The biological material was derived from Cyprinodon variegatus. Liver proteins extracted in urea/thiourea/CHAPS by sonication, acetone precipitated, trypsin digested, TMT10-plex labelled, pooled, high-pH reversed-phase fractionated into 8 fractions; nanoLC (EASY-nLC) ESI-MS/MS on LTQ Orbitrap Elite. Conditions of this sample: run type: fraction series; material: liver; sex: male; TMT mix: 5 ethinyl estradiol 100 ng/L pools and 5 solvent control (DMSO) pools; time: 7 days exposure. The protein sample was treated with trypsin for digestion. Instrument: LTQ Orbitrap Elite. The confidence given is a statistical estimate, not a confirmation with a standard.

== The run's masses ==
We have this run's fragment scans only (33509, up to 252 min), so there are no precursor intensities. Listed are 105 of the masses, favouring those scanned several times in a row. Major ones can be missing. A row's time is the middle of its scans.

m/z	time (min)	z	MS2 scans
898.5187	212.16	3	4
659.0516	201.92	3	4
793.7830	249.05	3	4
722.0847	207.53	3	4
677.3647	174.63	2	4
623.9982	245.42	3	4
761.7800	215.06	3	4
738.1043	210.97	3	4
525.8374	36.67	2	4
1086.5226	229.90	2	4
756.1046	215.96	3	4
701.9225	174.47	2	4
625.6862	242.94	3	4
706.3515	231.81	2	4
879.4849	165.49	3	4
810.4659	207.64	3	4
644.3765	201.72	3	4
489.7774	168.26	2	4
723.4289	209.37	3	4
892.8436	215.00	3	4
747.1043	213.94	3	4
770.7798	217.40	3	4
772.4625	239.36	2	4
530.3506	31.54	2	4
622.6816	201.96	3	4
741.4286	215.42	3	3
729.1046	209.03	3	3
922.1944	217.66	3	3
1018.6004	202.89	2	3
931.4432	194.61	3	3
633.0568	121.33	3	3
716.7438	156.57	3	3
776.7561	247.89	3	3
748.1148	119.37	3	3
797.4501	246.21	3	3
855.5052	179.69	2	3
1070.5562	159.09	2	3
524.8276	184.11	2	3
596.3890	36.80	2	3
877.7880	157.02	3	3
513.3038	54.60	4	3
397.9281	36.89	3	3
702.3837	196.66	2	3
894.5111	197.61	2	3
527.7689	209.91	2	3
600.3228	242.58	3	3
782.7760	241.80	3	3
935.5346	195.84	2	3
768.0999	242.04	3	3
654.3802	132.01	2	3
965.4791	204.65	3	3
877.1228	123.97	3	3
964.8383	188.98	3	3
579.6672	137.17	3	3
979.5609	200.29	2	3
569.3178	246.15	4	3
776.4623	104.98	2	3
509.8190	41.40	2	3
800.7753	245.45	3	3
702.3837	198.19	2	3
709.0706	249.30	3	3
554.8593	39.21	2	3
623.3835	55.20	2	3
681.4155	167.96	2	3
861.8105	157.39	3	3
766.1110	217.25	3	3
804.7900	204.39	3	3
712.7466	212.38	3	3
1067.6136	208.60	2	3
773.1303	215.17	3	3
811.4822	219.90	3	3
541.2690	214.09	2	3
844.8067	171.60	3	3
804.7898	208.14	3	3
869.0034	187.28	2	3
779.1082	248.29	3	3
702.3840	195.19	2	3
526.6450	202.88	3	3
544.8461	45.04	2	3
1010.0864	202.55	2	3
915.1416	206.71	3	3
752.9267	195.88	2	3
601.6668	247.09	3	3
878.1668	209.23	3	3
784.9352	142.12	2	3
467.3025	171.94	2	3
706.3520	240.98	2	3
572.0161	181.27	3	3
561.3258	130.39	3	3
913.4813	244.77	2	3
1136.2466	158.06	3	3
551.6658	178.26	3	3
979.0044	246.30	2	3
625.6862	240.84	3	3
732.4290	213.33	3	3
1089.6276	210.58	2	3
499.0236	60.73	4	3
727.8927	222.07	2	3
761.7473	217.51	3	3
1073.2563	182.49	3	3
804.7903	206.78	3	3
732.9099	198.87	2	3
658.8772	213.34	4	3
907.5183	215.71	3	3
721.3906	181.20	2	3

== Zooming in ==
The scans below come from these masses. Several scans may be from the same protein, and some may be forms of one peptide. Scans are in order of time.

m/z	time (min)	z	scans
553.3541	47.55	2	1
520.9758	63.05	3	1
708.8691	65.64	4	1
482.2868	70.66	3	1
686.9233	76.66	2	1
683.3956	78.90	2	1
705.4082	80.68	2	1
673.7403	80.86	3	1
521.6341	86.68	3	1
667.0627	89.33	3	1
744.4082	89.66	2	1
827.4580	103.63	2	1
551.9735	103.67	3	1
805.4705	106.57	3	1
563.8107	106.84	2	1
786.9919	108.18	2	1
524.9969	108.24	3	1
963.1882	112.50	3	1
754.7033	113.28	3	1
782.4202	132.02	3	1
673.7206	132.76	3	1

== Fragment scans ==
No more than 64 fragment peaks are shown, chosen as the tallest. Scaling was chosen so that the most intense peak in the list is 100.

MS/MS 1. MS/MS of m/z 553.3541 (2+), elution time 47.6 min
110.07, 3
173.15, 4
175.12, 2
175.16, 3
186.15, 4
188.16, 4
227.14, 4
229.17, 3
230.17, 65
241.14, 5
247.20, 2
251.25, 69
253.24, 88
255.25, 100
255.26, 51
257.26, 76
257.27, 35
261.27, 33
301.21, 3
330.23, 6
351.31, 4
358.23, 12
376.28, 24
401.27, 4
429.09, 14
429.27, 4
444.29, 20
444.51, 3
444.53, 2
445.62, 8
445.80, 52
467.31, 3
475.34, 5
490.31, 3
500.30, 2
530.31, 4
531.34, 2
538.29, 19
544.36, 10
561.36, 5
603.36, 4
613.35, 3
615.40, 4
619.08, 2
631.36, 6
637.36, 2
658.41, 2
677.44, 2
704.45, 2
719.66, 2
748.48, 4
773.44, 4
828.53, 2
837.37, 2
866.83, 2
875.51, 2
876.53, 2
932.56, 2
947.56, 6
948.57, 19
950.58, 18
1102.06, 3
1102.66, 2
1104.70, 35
Suggested sequence: [TMT6plex]-GAATTVK[TMT6plex] (40%) / [TMT6plex]-GAATVTK[TMT6plex] (5%)
Ions assigned for the first candidate: y1 = 376.28 | y2 = 475.34 | y4 = 677.44 | y5 = 748.48 | b2 = 358.23 | b3 = 429.27 | b4 = 530.31 | b5 = 631.36 | b5-H2O = 613.35 | a2 = 330.23 | a3 = 401.27 | a5 = 603.36 | cleaved tag = 230.17

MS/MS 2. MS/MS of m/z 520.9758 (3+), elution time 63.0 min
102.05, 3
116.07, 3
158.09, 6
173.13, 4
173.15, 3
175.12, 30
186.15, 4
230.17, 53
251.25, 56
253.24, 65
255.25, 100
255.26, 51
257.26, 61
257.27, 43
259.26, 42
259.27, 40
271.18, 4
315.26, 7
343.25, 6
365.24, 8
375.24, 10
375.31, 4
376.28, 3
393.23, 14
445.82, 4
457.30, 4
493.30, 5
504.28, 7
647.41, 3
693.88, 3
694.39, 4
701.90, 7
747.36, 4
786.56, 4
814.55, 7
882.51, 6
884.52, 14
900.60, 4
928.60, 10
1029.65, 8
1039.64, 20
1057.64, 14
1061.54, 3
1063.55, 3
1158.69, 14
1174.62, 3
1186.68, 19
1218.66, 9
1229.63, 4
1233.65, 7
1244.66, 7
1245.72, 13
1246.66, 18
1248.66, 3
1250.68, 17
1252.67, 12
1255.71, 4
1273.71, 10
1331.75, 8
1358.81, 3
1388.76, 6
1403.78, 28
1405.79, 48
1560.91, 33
Suggested sequence: [TMT6plex]-LNK[TMT6plex]NEESLR (99%)
From: Large ribosomal subunit protein uL29 (A0A3Q2D712)
Ions assigned: y1 = 175.12 | y3 = 375.24 | y4 = 504.28 | y6 = 747.36 | y8 = 1218.66 | b1 = 343.25 | b2 = 457.30 | b3 = 814.55 | b4 = 928.60 | b5 = 1057.64 | b6 = 1186.68 | b7 = 1273.71 | y1-NH3 = 158.09 | y2-NH3 = 271.18 | b5-H2O = 1039.64 | b7-H2O = 1255.71 | a1 = 315.26 | a3 = 786.56 | a4 = 900.60 | a5 = 1029.65 | a6 = 1158.69 | a7 = 1245.72 | parent = 1560.91 | imm. E = 102.05 | cleaved tag = 230.17

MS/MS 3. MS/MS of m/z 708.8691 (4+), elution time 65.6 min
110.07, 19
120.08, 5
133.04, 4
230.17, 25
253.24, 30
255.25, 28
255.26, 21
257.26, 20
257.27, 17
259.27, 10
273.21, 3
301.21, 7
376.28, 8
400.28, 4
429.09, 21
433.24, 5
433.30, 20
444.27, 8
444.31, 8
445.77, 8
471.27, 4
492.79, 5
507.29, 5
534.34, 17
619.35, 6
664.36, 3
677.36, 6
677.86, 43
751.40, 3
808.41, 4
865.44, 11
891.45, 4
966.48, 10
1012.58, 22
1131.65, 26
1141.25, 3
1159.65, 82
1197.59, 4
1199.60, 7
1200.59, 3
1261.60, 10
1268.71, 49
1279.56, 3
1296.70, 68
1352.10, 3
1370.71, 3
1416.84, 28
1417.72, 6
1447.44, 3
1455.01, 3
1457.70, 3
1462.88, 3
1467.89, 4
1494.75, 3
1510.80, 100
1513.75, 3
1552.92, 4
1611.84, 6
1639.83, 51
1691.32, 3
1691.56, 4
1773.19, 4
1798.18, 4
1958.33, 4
Suggested sequence: [TMT6plex]-K[TMT6plex]HGC[Carbamidomethyl]AFHVDEVQTGGGC[Carbamidomethyl]TGK[TMT6plex] (99%)
From: 4-aminobutyrate aminotransferase (A0A3Q2EGD5)
Ions assigned: y1 = 376.28 | y2 = 433.30 | y3 = 534.34 | y5 = 751.40 | y6 = 808.41 | y7 = 865.44 | y8 = 966.48 | b4^2+ = 471.27 | b5 = 1012.58 | b6 = 1159.65 | b7 = 1296.70 | b9 = 1510.80 | b10 = 1639.83 | b18^2+ = 1200.59 | y4-NH3 = 677.36 | a6 = 1131.65 | a7 = 1268.71 | a10 = 1611.84 | imm. H = 110.07 | imm. F = 120.08 | imm. C(cam) = 133.04 | cleaved tag = 230.17

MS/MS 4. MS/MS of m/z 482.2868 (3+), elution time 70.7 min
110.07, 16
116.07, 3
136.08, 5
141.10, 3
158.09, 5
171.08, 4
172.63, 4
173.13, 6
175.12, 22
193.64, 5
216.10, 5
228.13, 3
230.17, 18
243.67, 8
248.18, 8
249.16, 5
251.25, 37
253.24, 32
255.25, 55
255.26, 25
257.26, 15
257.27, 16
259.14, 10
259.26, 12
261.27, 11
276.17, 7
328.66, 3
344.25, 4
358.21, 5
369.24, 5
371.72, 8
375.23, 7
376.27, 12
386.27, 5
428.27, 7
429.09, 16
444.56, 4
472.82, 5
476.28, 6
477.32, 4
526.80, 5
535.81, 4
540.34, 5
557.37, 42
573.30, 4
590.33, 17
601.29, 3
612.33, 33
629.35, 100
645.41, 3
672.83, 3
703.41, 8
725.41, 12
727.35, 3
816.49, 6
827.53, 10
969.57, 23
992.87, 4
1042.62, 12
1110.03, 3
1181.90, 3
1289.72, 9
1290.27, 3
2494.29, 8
Suggested sequence: [TMT6plex]-RQDLLNTVTR (99%)
From: PAT complex subunit CCDC47 (A0A3Q2CV64)
Ions assigned: y1 = 175.12 | y2 = 276.17 | y3 = 375.23 | y4 = 476.28 | y5 = 590.33 | y6 = 703.41 | y7 = 816.49 | b1 = 386.27 | b1^2+ = 193.64 | b3 = 629.35 | b4^2+ = 371.72 | b5^2+ = 428.27 | b6 = 969.57 | b7^2+ = 535.81 | y1-NH3 = 158.09 | y2-NH3 = 259.14 | y3-NH3 = 358.21 | y5-NH3 = 573.30 | b2-NH3^2+ = 249.16 | b3-NH3 = 612.33 | b4-NH3 = 725.41 | b7-H2O^2+ = 526.80 | int NT = 216.10 | int LN = 228.13 | cleaved tag = 230.17

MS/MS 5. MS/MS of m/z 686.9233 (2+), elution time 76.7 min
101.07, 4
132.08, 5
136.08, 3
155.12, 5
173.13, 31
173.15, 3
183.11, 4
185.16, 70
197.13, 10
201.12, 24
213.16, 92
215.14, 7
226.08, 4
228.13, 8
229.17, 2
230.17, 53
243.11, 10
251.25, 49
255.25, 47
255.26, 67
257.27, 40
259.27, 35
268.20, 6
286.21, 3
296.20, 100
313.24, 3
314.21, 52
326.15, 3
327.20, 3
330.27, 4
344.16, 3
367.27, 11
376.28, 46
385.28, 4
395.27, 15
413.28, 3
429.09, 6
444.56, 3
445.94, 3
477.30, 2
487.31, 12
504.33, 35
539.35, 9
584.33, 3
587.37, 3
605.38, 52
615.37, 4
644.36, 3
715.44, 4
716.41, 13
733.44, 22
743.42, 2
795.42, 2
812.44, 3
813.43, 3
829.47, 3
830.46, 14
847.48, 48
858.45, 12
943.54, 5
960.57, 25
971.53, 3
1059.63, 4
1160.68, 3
Suggested sequence: VLTVINQTQK[TMT6plex] (99%)
From: Large ribosomal subunit protein uL29 (A0A3Q2D712)
Ions assigned: y1 = 376.28 | y2 = 504.33 | y3 = 605.38 | y4 = 733.44 | y5 = 847.48 | y6 = 960.57 | y7 = 1059.63 | y8 = 1160.68 | b2 = 213.16 | b3 = 314.21 | b4 = 413.28 | y2-NH3 = 487.31 | y3-H2O = 587.37 | y4-H2O = 715.44 | y4-NH3 = 716.41 | y5-H2O = 829.47 | y5-NH3 = 830.46 | y6-NH3 = 943.54 | b3-H2O = 296.20 | b4-H2O = 395.27 | a2 = 185.16 | a3 = 286.21 | a4 = 385.28 | int TV-CO = 173.13 | int TV-H2O = 183.11 | int LT-H2O = 197.13 | int TV = 201.12 | int LT = 215.14 | int IN = 228.13 | int NQ = 243.11 | int NQT-H2O = 326.15 | int VIN = 327.20 | int NQT = 344.16 | imm. Q = 101.07 | cleaved tag = 230.17

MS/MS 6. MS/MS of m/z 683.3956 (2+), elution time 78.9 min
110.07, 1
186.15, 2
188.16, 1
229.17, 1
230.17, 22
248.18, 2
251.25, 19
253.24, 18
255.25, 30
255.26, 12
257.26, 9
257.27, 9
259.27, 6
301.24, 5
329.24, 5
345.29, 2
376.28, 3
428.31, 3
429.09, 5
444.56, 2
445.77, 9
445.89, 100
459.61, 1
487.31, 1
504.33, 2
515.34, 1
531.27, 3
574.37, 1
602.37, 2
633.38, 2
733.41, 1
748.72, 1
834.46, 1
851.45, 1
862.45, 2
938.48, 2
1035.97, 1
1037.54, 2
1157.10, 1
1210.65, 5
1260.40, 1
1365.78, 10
Suggested sequence: [TMT6plex]-VVSSMEQK[TMT6plex] (90%)
From: a variant or close relative of Tyrosine 3-monooxygenase/tryptophan 5-monooxygenase activation protein beta (A0A3Q2D2A7)
Ions assigned: y1 = 376.28 | y2 = 504.33 | y3 = 633.38 | y5 = 851.45 | y6 = 938.48 | y7 = 1037.54 | b1 = 329.24 | b2 = 428.31 | b3 = 515.34 | b4 = 602.37 | b5 = 733.41 | b6 = 862.45 | y2-NH3 = 487.31 | a1 = 301.24 | a4 = 574.37 | a6 = 834.46 | parent = 1365.78 | cleaved tag = 230.17

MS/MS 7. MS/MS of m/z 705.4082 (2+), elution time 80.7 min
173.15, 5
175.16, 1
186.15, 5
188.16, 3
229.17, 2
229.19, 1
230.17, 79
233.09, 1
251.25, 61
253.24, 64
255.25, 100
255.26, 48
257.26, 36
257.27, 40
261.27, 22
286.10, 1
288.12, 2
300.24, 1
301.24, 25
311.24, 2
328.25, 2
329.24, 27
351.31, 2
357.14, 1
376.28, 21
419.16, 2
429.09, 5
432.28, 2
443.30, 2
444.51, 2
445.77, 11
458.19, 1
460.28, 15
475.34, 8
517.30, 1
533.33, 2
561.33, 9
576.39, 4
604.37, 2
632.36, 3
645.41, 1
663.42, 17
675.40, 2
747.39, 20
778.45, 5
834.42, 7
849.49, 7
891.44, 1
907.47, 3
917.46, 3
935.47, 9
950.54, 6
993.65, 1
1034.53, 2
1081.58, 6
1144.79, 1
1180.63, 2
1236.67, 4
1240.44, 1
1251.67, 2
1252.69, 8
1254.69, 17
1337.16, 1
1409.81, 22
Suggested sequence: [TMT6plex]-VMTADSTVK[TMT6plex] (99%)
From: Trafficking from ER to golgi regulator (A0A3Q2E787)
Ions assigned: y1 = 376.28 | y2 = 475.34 | y3 = 576.39 | y4 = 663.42 | y5 = 778.45 | y6 = 849.49 | y7 = 950.54 | y8 = 1081.58 | b1 = 329.24 | b2 = 460.28 | b3 = 561.33 | b4 = 632.36 | b5 = 747.39 | b6 = 834.42 | b7 = 935.47 | b8 = 1034.53 | y4-H2O = 645.41 | b7-H2O = 917.46 | a1 = 301.24 | a2 = 432.28 | a3 = 533.33 | a4 = 604.37 | parent = 1409.81 | int TAD = 288.12 | int MTAD = 419.16 | cleaved tag = 230.17

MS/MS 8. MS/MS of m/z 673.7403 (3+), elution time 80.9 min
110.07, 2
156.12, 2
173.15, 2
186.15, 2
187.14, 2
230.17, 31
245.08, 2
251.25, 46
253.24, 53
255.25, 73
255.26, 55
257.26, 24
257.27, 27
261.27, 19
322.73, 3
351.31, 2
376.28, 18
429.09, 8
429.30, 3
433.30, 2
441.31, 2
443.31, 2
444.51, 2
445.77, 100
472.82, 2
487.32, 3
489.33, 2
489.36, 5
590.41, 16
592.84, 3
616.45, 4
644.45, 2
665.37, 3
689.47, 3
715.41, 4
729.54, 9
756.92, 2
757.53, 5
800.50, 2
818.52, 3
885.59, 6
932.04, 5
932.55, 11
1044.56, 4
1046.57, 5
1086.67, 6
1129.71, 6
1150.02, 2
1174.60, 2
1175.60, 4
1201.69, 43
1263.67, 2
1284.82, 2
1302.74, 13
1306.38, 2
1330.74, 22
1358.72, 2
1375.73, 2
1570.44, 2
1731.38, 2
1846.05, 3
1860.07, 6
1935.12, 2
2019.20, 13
Suggested sequence: [TMT6plex]-GK[TMT6plex]LQSNDEVTIK[TMT6plex] (99%)
From: Trafficking from ER to golgi regulator (A0A3Q2E787)
Ions assigned: y1 = 376.28 | y2 = 489.36 | y3 = 590.41 | y4 = 689.47 | y5 = 818.52 | b2 = 644.45 | b2^2+ = 322.73 | b3 = 757.53 | b4 = 885.59 | b6 = 1086.67 | b7 = 1201.69 | b8 = 1330.74 | b9^2+ = 715.41 | y5-H2O = 800.50 | b7-NH3^2+ = 592.84 | b10-H2O^2+ = 756.92 | a2 = 616.45 | a3 = 729.54 | a8 = 1302.74 | parent = 2019.20 | cleaved tag = 230.17

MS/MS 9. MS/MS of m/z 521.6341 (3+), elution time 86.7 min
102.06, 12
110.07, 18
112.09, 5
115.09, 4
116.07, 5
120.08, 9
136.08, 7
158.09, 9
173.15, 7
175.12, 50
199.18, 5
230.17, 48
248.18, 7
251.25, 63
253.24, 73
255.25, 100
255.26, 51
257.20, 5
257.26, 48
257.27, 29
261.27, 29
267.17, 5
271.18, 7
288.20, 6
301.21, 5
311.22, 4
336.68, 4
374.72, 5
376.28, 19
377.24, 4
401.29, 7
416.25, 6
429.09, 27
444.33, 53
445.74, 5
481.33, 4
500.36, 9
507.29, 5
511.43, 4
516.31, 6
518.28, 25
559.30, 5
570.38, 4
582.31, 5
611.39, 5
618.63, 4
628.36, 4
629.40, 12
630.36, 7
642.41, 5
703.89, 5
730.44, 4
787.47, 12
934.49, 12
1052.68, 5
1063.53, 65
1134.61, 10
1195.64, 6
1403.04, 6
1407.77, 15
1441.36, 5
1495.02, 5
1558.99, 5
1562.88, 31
Suggested sequence: [TMT6plex]-FRNEGTEVLLR (99%)
From: Vitamin K-dependent protein C (A0A3Q2DFD0)
Ions assigned: y1 = 175.12 | y2 = 288.20 | y3 = 401.29 | y4 = 500.36 | y5 = 629.40 | y6 = 730.44 | y7 = 787.47 | b1 = 377.24 | b2^2+ = 267.17 | b6 = 934.49 | b7 = 1063.53 | y1-NH3 = 158.09 | y2-NH3 = 271.18 | y5-H2O = 611.39 | b2-NH3 = 516.31 | b3-NH3 = 630.36 | parent = 1562.88 | imm. E = 102.06 | imm. R-NH3 = 112.09 | imm. F = 120.08 | cleaved tag = 230.17

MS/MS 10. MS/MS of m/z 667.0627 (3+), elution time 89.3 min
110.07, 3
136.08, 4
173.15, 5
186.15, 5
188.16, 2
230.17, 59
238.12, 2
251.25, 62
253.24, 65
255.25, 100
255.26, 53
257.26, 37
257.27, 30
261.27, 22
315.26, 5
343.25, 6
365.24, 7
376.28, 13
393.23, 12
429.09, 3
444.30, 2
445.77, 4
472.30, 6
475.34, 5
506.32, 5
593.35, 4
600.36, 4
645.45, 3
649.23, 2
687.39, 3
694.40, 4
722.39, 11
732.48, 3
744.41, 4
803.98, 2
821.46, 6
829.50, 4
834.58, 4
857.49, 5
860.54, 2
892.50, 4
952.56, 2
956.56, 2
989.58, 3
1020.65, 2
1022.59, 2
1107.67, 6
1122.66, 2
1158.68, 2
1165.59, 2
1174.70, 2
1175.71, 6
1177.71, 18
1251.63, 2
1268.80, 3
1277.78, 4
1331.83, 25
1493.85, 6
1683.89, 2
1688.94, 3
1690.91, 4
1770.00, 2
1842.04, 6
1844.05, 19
Suggested sequence: [TMT6plex]-YLSEVASGETK[TMT6plex]K[TMT6plex] (90%)
From: Tyrosine 3-monooxygenase/tryptophan 5-monooxygenase activation protein beta (A0A3Q2D2A7)
Ions assigned: y1 = 376.28 | y3 = 834.58 | y5 = 1020.65 | y6 = 1107.67 | y8 = 1277.78 | y10 = 1493.85 | y11^2+ = 803.98 | b1 = 393.23 | b2 = 506.32 | b3 = 593.35 | b4 = 722.39 | b5 = 821.46 | b6 = 892.50 | b9 = 1165.59 | a1 = 365.24 | a4 = 694.40 | imm. Y = 136.08 | cleaved tag = 230.17

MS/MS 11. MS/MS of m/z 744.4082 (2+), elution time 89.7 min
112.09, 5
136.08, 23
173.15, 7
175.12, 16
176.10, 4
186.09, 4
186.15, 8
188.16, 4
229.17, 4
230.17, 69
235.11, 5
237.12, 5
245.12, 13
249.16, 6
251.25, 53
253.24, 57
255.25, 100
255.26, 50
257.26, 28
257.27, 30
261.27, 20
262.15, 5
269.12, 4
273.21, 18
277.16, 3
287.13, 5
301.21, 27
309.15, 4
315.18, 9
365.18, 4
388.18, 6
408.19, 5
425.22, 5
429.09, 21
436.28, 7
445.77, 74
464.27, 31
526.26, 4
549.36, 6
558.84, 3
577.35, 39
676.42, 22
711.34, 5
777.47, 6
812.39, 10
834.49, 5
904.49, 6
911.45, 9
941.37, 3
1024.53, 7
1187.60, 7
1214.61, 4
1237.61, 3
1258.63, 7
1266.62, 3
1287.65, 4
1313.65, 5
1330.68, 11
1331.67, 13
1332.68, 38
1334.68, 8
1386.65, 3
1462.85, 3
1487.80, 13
Suggested sequence: [TMT6plex]-AYLVTGQTYSR (99%)
From: Adenylosuccinate lyase (A0A3Q2CBI9)
Ions assigned: y1 = 175.12 | y2 = 262.15 | y3 = 425.22 | y4 = 526.26 | y6 = 711.34 | y7 = 812.39 | y8 = 911.45 | y9 = 1024.53 | y10 = 1187.60 | b1 = 301.21 | b2 = 464.27 | b3 = 577.35 | b4 = 676.42 | b5 = 777.47 | b6 = 834.49 | y2-NH3 = 245.12 | y3-NH3 = 408.19 | a1 = 273.21 | a2 = 436.28 | a3 = 549.36 | parent = 1487.80 | int TGQ-H2O = 269.12 | int TGQ = 287.13 | int TGQT = 388.18 | imm. R-NH3 = 112.09 | imm. Y = 136.08 | cleaved tag = 230.17

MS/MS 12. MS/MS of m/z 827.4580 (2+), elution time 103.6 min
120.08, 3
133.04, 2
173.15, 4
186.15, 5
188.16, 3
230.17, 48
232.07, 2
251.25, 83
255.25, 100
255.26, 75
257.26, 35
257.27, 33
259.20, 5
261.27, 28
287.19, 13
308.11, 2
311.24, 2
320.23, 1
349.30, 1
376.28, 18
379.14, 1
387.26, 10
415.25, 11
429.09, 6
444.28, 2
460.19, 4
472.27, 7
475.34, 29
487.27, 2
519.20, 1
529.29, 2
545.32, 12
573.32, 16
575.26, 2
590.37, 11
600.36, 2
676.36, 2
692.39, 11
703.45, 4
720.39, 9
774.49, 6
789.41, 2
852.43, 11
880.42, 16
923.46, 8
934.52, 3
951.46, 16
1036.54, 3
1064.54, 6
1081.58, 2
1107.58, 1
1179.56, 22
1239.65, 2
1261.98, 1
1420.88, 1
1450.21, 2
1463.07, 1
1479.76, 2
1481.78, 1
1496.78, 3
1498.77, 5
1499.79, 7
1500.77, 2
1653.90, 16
Suggested sequence: [TMT6plex]-GQGTFC[Carbamidomethyl]AIDVK[TMT6plex] (99%)
From: 4-aminobutyrate aminotransferase (A0A3Q2EGD5)
Ions assigned: y1 = 376.28 | y2 = 475.34 | y3 = 590.37 | y4 = 703.45 | y5 = 774.49 | y6 = 934.52 | y9 = 1239.65 | b1 = 287.19 | b2 = 415.25 | b3 = 472.27 | b4 = 573.32 | b5 = 720.39 | b6 = 880.42 | b7 = 951.46 | b8 = 1064.54 | b9 = 1179.56 | a1 = 259.20 | a2 = 387.26 | a3 = 444.28 | a4 = 545.32 | a5 = 692.39 | a6 = 852.43 | a7 = 923.46 | a8 = 1036.54 | parent = 1653.90 | int FC[Carbamidomethyl]A = 379.14 | int C[Carbamidomethyl]AID = 460.19 | imm. F = 120.08 | imm. C(cam) = 133.04 | cleaved tag = 230.17

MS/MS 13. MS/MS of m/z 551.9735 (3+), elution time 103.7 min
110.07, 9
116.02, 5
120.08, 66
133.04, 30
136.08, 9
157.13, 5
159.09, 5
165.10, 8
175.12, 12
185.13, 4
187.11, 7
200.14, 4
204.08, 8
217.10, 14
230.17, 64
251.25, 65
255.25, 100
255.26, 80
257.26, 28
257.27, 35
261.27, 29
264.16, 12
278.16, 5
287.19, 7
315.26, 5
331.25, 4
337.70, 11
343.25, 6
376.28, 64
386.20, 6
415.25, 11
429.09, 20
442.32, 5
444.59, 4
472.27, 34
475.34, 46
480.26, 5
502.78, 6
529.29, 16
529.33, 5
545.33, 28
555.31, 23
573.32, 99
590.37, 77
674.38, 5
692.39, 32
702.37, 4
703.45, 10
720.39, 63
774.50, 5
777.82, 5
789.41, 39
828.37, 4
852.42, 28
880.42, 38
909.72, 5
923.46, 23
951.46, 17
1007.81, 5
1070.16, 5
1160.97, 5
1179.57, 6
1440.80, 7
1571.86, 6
The same neutral mass as scan 12, at another charge and at about the same time. The peaks in common include scan 12's b6, b7, b9, y1, y2, y3, y4 and y5.
Suggested sequence: [TMT6plex]-GQGTFC[Carbamidomethyl]AIDVK[TMT6plex] (99%)
From: 4-aminobutyrate aminotransferase (A0A3Q2EGD5)
Ions assigned: y1 = 376.28 | y2 = 475.34 | y3 = 590.37 | y4 = 703.45 | y5 = 774.50 | b1 = 287.19 | b2 = 415.25 | b3 = 472.27 | b4 = 573.32 | b5 = 720.39 | b6 = 880.42 | b7 = 951.46 | b9 = 1179.57 | b4-H2O = 555.31 | b5-H2O = 702.37 | a4 = 545.33 | a5 = 692.39 | a6 = 852.42 | a7 = 923.46 | int AI-CO = 157.13 | int AI = 185.13 | imm. F = 120.08 | imm. C(cam) = 133.04 | cleaved tag = 230.17

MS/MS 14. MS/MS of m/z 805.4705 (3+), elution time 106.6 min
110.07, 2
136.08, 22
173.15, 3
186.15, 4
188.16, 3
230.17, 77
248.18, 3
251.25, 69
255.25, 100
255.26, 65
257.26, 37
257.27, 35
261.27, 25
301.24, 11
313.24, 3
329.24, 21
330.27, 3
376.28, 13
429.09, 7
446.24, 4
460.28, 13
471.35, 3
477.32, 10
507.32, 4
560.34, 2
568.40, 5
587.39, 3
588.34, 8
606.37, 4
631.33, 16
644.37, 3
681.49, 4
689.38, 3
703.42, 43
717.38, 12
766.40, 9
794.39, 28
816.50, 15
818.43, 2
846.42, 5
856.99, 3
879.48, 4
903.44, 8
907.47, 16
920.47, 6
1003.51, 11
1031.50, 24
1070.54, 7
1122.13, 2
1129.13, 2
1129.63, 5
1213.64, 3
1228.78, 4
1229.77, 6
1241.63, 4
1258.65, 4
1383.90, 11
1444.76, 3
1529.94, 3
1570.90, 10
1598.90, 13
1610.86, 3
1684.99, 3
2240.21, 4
Suggested sequence: [TMT6plex]-VMQEEGQPLK[TMT6plex]LPETK[TMT6plex] (99%)
From: PAT complex subunit CCDC47 (A0A3Q2CV64)
Ions assigned: y1 = 376.28 | y2 = 477.32 | y3 = 606.37 | y4 = 703.42 | y5 = 816.50 | y6^2+ = 587.39 | y8 = 1383.90 | b1 = 329.24 | b2 = 460.28 | b3 = 588.34 | b4 = 717.38 | b5 = 846.42 | b6 = 903.44 | b7 = 1031.50 | b9 = 1241.63 | b10 = 1598.90 | a1 = 301.24 | a3 = 560.34 | a4 = 689.38 | a5 = 818.43 | a7 = 1003.51 | a10 = 1570.90 | int PLK[TMT6plex] = 568.40 | int PLK[TMT6plex]L = 681.49 | cleaved tag = 230.17

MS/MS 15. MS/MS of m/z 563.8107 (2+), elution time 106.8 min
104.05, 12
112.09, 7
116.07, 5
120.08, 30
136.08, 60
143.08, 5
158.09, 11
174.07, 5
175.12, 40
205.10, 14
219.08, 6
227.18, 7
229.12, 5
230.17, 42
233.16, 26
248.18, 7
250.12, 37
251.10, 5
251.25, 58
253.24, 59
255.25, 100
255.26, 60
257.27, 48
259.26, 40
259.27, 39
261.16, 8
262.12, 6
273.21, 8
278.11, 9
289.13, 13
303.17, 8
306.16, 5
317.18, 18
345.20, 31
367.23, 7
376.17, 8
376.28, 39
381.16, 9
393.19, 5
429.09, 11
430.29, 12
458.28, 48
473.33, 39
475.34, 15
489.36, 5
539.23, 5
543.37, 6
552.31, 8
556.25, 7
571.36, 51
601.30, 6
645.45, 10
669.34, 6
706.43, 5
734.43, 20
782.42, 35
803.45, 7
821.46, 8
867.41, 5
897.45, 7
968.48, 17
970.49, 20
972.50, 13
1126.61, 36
Suggested sequence: [TMT6plex]-DLLYSMR (99%)
From: Large ribosomal subunit protein uL29 (A0A3Q2D712)
Ions assigned: y1 = 175.12 | y2 = 306.16 | y3 = 393.19 | y4 = 556.25 | y5 = 669.34 | y6 = 782.42 | b1 = 345.20 | b2 = 458.28 | b3 = 571.36 | b4 = 734.43 | b5 = 821.46 | y1-NH3 = 158.09 | y2-NH3 = 289.13 | y3-NH3 = 376.17 | y4-NH3 = 539.23 | b5-H2O = 803.45 | a2 = 430.29 | a3 = 543.37 | parent = 1126.61 | imm. M = 104.05 | imm. R-NH3 = 112.09 | imm. Y = 136.08 | cleaved tag = 230.17

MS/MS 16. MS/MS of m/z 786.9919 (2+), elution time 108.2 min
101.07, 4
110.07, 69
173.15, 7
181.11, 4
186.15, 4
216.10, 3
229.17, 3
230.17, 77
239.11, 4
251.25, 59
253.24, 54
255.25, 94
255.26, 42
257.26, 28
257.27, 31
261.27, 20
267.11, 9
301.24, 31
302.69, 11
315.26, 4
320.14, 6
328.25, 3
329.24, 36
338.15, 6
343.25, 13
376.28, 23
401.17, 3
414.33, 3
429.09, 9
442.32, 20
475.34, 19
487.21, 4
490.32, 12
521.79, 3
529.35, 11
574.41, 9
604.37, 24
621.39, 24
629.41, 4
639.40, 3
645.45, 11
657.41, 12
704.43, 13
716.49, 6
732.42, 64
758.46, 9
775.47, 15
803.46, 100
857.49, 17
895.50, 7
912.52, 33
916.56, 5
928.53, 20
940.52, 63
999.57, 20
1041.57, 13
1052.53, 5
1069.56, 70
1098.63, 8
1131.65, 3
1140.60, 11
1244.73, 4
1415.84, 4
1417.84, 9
Suggested sequence: [TMT6plex]-VLSQEAAAVVK[TMT6plex] (99%)
From: Adenylosuccinate lyase (A0A3Q2CBI9)
Ions assigned: y1 = 376.28 | y2 = 475.34 | y3 = 574.41 | y4 = 645.45 | y5 = 716.49 | y7 = 916.56 | y9 = 1131.65 | b1 = 329.24 | b2 = 442.32 | b3 = 529.35 | b4 = 657.41 | b6 = 857.49 | b7 = 928.53 | b8 = 999.57 | b9 = 1098.63 | b4-H2O = 639.40 | a1 = 301.24 | a2 = 414.33 | a4 = 629.41 | imm. Q = 101.07 | cleaved tag = 230.17

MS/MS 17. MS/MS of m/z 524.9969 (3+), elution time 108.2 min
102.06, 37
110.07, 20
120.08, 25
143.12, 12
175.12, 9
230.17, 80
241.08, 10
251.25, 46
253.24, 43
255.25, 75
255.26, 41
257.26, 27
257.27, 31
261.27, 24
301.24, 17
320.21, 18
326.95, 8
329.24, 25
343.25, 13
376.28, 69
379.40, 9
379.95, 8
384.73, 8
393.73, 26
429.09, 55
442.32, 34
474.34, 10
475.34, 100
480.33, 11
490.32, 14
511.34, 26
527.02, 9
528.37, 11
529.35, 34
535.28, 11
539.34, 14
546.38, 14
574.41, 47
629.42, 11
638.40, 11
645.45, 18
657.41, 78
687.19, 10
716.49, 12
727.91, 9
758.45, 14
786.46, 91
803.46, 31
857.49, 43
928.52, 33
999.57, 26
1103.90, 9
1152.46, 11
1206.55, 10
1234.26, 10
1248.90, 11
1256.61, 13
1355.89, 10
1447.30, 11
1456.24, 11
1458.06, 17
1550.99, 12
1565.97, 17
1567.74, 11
Same neutral mass as scan 16, in a different charge state and at about the same time. The peaks in common include that scan's b6, b7, b8, y1, y2, y3, y4 and y5.
Suggested sequence: [TMT6plex]-VLSQEAAAVVK[TMT6plex] (99%)
From: Adenylosuccinate lyase (A0A3Q2CBI9)
Ions assigned: y1 = 376.28 | y2 = 475.34 | y3 = 574.41 | y4 = 645.45 | y5 = 716.49 | b1 = 329.24 | b2 = 442.32 | b3 = 529.35 | b4 = 657.41 | b5 = 786.46 | b6 = 857.49 | b7 = 928.52 | b8 = 999.57 | b3-H2O = 511.34 | a1 = 301.24 | a4 = 629.42 | imm. E = 102.06 | cleaved tag = 230.17

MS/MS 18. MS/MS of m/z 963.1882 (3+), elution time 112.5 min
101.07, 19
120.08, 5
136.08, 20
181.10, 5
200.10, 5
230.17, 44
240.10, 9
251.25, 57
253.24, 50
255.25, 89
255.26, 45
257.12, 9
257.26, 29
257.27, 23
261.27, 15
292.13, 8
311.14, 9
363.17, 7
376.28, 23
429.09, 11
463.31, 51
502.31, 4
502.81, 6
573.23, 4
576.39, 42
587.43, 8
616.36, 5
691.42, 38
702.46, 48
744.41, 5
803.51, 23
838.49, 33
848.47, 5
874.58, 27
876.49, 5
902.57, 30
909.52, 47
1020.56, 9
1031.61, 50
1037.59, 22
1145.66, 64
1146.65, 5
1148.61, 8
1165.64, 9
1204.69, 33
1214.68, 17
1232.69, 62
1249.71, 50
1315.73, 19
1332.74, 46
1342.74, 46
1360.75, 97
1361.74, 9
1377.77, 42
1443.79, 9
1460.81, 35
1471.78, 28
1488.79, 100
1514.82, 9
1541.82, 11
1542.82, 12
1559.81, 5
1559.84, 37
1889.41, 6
Suggested sequence: [TMT6plex]-K[TMT6plex]DTVENSQQAYQQAFDISK[TMT6plex] (99%)
From: Tyrosine 3-monooxygenase/tryptophan 5-monooxygenase activation protein beta (A0A3Q2D2A7)
Ions assigned: y1 = 376.28 | y2 = 463.31 | y3 = 576.39 | y4 = 691.42 | y5 = 838.49 | y6 = 909.52 | y7 = 1037.59 | y8 = 1165.64 | b1 = 587.43 | b2 = 702.46 | b3 = 803.51 | b4 = 902.57 | b5 = 1031.61 | b6 = 1145.66 | b7 = 1232.69 | b8 = 1360.75 | b9 = 1488.79 | b10 = 1559.84 | y7-NH3 = 1020.56 | y8-NH3 = 1148.61 | b7-H2O = 1214.68 | b8-H2O = 1342.74 | b9-NH3 = 1471.78 | b10-H2O = 1541.82 | b10-NH3 = 1542.82 | a4 = 874.58 | a7 = 1204.69 | a9 = 1460.81 | int QA = 200.10 | int QQ = 257.12 | int YQ = 292.13 | int QAY = 363.17 | imm. Q = 101.07 | imm. F = 120.08 | imm. Y = 136.08 | cleaved tag = 230.17

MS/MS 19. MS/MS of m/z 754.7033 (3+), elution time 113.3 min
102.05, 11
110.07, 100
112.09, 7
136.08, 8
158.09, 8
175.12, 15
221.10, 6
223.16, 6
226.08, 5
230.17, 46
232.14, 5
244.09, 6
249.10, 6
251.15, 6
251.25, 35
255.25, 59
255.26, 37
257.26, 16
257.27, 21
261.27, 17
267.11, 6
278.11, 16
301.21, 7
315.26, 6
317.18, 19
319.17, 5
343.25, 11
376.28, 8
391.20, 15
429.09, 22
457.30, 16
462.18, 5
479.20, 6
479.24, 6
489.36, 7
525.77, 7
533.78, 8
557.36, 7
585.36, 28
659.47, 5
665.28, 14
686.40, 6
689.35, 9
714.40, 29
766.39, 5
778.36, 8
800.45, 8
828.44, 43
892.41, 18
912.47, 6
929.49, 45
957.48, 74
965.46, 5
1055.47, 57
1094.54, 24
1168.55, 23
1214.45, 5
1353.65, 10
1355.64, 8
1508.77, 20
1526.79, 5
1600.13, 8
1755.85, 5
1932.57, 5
Suggested sequence: [TMT6plex]-LNQENEHIYNLWC[Carbamidomethyl]SGR (99%)
From: PAT complex subunit CCDC47 (A0A3Q2CV64)
Ions assigned: y1 = 175.12 | y2 = 232.14 | y3 = 319.17 | y4 = 479.20 | y5 = 665.28 | y6 = 778.36 | y7 = 892.41 | y8 = 1055.47 | y9 = 1168.55 | b1 = 343.25 | b2 = 457.30 | b3 = 585.36 | b4 = 714.40 | b5 = 828.44 | b6 = 957.48 | b7 = 1094.54 | y1-NH3 = 158.09 | y4-NH3 = 462.18 | b9-NH3 = 1353.65 | a1 = 315.26 | a3 = 557.36 | a4 = 686.40 | a5 = 800.45 | a6 = 929.49 | int HI-CO = 223.16 | int EN-H2O = 226.08 | int EN = 244.09 | int EH-H2O = 249.10 | int HI = 251.15 | int EH = 267.11 | int YN = 278.11 | int IYN = 391.20 | imm. E = 102.05 | imm. H = 110.07 | imm. R-NH3 = 112.09 | imm. Y = 136.08 | cleaved tag = 230.17

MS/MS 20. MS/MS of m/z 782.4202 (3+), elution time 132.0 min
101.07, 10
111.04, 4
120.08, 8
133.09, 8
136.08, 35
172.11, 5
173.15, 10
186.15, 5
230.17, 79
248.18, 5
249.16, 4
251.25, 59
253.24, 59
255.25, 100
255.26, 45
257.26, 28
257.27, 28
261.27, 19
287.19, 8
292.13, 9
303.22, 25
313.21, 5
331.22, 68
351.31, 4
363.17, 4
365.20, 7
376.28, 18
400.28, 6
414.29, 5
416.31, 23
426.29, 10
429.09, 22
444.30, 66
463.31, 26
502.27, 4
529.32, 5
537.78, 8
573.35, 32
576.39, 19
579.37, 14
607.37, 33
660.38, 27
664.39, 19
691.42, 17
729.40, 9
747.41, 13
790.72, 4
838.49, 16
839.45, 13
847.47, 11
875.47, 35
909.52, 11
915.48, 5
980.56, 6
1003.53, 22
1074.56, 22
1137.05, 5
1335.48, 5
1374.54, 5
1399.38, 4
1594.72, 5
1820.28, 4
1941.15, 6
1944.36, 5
Suggested sequence: [TMT6plex]-TIESSQQAYQAAFDISK[TMT6plex] (99%)
From: a variant or close relative of Tyrosine 3-monooxygenase/tryptophan 5-monooxygenase activation protein beta (A0A3Q2D2A7)
Ions assigned: y1 = 376.28 | y2 = 463.31 | y3 = 576.39 | y4 = 691.42 | y5 = 838.49 | y6 = 909.52 | y7 = 980.56 | b1 = 331.22 | b2 = 444.30 | b3 = 573.35 | b4 = 660.38 | b5 = 747.41 | b6 = 875.47 | b7 = 1003.53 | b8 = 1074.56 | b2-H2O = 426.29 | b5-H2O = 729.40 | a1 = 303.22 | a2 = 416.31 | a6 = 847.47 | int YQ = 292.13 | int QAY = 363.17 | imm. Q = 101.07 | imm. F = 120.08 | imm. Y = 136.08 | cleaved tag = 230.17

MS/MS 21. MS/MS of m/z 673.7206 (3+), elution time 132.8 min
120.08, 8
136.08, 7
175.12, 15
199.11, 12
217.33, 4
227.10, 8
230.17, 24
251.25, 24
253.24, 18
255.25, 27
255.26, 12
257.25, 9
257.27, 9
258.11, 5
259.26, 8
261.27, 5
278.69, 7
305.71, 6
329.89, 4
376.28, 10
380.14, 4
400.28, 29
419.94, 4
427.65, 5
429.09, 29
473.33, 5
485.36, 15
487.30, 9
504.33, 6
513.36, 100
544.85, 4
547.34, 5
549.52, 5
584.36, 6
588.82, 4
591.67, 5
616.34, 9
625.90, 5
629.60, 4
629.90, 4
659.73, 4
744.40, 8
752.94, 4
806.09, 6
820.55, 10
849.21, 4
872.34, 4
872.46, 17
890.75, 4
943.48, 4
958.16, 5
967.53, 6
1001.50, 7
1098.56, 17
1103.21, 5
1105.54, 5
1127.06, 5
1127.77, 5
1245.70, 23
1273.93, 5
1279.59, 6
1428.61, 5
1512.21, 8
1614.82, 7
Suggested sequence: [TMT6plex]-LGLPPLTPEQQEALQR (99%)
From: Poly-U binding splicing factor b (A0A3Q2GFX7)
Ions assigned: y1 = 175.12 | y4 = 487.30 | y5 = 616.34 | y6 = 744.40 | y7 = 872.46 | y8 = 1001.50 | y9 = 1098.56 | b2 = 400.28 | b3 = 513.36 | b6 = 820.55 | a3 = 485.36 | cleaved tag = 230.17

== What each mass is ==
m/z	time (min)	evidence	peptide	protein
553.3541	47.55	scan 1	[TMT6plex]-GAATTVK[TMT6plex] (only a guess)	-
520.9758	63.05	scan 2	[TMT6plex]-LNK[TMT6plex]NEESLR	Large ribosomal subunit protein uL29 (A0A3Q2D712)
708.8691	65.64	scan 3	[TMT6plex]-K[TMT6plex]HGC[Carbamidomethyl]AFHVDEVQTGGGC[Carbamidomethyl]TGK[TMT6plex]	4-aminobutyrate aminotransferase (A0A3Q2EGD5)
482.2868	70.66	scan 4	[TMT6plex]-RQDLLNTVTR	PAT complex subunit CCDC47 (A0A3Q2CV64)
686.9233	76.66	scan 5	VLTVINQTQK[TMT6plex]	Large ribosomal subunit protein uL29 (A0A3Q2D712)
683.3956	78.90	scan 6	[TMT6plex]-VVSSMEQK[TMT6plex]	a variant or close relative of Tyrosine 3-monooxygenase/tryptophan 5-monooxygenase activation protein beta (A0A3Q2D2A7)
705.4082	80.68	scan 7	[TMT6plex]-VMTADSTVK[TMT6plex]	Trafficking from ER to golgi regulator (A0A3Q2E787)
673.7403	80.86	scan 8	[TMT6plex]-GK[TMT6plex]LQSNDEVTIK[TMT6plex]	Trafficking from ER to golgi regulator (A0A3Q2E787)
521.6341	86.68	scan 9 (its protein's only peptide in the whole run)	[TMT6plex]-FRNEGTEVLLR	Vitamin K-dependent protein C (A0A3Q2DFD0) (rests on one peptide)
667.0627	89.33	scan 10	[TMT6plex]-YLSEVASGETK[TMT6plex]K[TMT6plex]	Tyrosine 3-monooxygenase/tryptophan 5-monooxygenase activation protein beta (A0A3Q2D2A7)
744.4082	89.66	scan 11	[TMT6plex]-AYLVTGQTYSR	Adenylosuccinate lyase (A0A3Q2CBI9)
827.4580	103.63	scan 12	[TMT6plex]-GQGTFC[Carbamidomethyl]AIDVK[TMT6plex]	4-aminobutyrate aminotransferase (A0A3Q2EGD5)
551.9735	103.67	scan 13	[TMT6plex]-GQGTFC[Carbamidomethyl]AIDVK[TMT6plex]	4-aminobutyrate aminotransferase (A0A3Q2EGD5)
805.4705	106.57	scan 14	[TMT6plex]-VMQEEGQPLK[TMT6plex]LPETK[TMT6plex]	PAT complex subunit CCDC47 (A0A3Q2CV64)
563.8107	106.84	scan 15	[TMT6plex]-DLLYSMR	Large ribosomal subunit protein uL29 (A0A3Q2D712)
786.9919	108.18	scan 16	[TMT6plex]-VLSQEAAAVVK[TMT6plex]	Adenylosuccinate lyase (A0A3Q2CBI9)
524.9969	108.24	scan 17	[TMT6plex]-VLSQEAAAVVK[TMT6plex]	Adenylosuccinate lyase (A0A3Q2CBI9)
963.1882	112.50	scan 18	[TMT6plex]-K[TMT6plex]DTVENSQQAYQQAFDISK[TMT6plex]	Tyrosine 3-monooxygenase/tryptophan 5-monooxygenase activation protein beta (A0A3Q2D2A7)
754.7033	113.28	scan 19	[TMT6plex]-LNQENEHIYNLWC[Carbamidomethyl]SGR	PAT complex subunit CCDC47 (A0A3Q2CV64)
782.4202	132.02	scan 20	[TMT6plex]-TIESSQQAYQAAFDISK[TMT6plex]	a variant or close relative of Tyrosine 3-monooxygenase/tryptophan 5-monooxygenase activation protein beta (A0A3Q2D2A7)
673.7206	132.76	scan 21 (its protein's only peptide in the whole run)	[TMT6plex]-LGLPPLTPEQQEALQR	Poly-U binding splicing factor b (A0A3Q2GFX7) (rests on one peptide)

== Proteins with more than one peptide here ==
- Scans 2, 5 and 15: 3 peptides of Large ribosomal subunit protein uL29 (A0A3Q2D712). These scans cover residues 59-68, 97-105 and 113-119 of its 125 residues.
- Scans 3, 12 and 13: 2 peptides of 4-aminobutyrate aminotransferase (A0A3Q2EGD5). These scans cover residues 135-154 and 252-262 of its 317 residues.
- Scans 4, 14 and 19: 3 peptides of PAT complex subunit CCDC47 (A0A3Q2CV64). These scans cover residues 203-218, 233-242 and 348-362 of its 489 residues.
- Scans 6, 10, 18 and 20: 4 peptides of Tyrosine 3-monooxygenase/tryptophan 5-monooxygenase activation protein beta (A0A3Q2D2A7) or of its close relatives.
- Scans 7 and 8: 2 peptides of Trafficking from ER to golgi regulator (A0A3Q2E787). These scans cover residues 46-57 and 148-156 of its 417 residues.
- Scans 11, 16 and 17: 2 peptides of Adenylosuccinate lyase (A0A3Q2CBI9). These scans cover residues 232-242 and 402-412 of its 481 residues.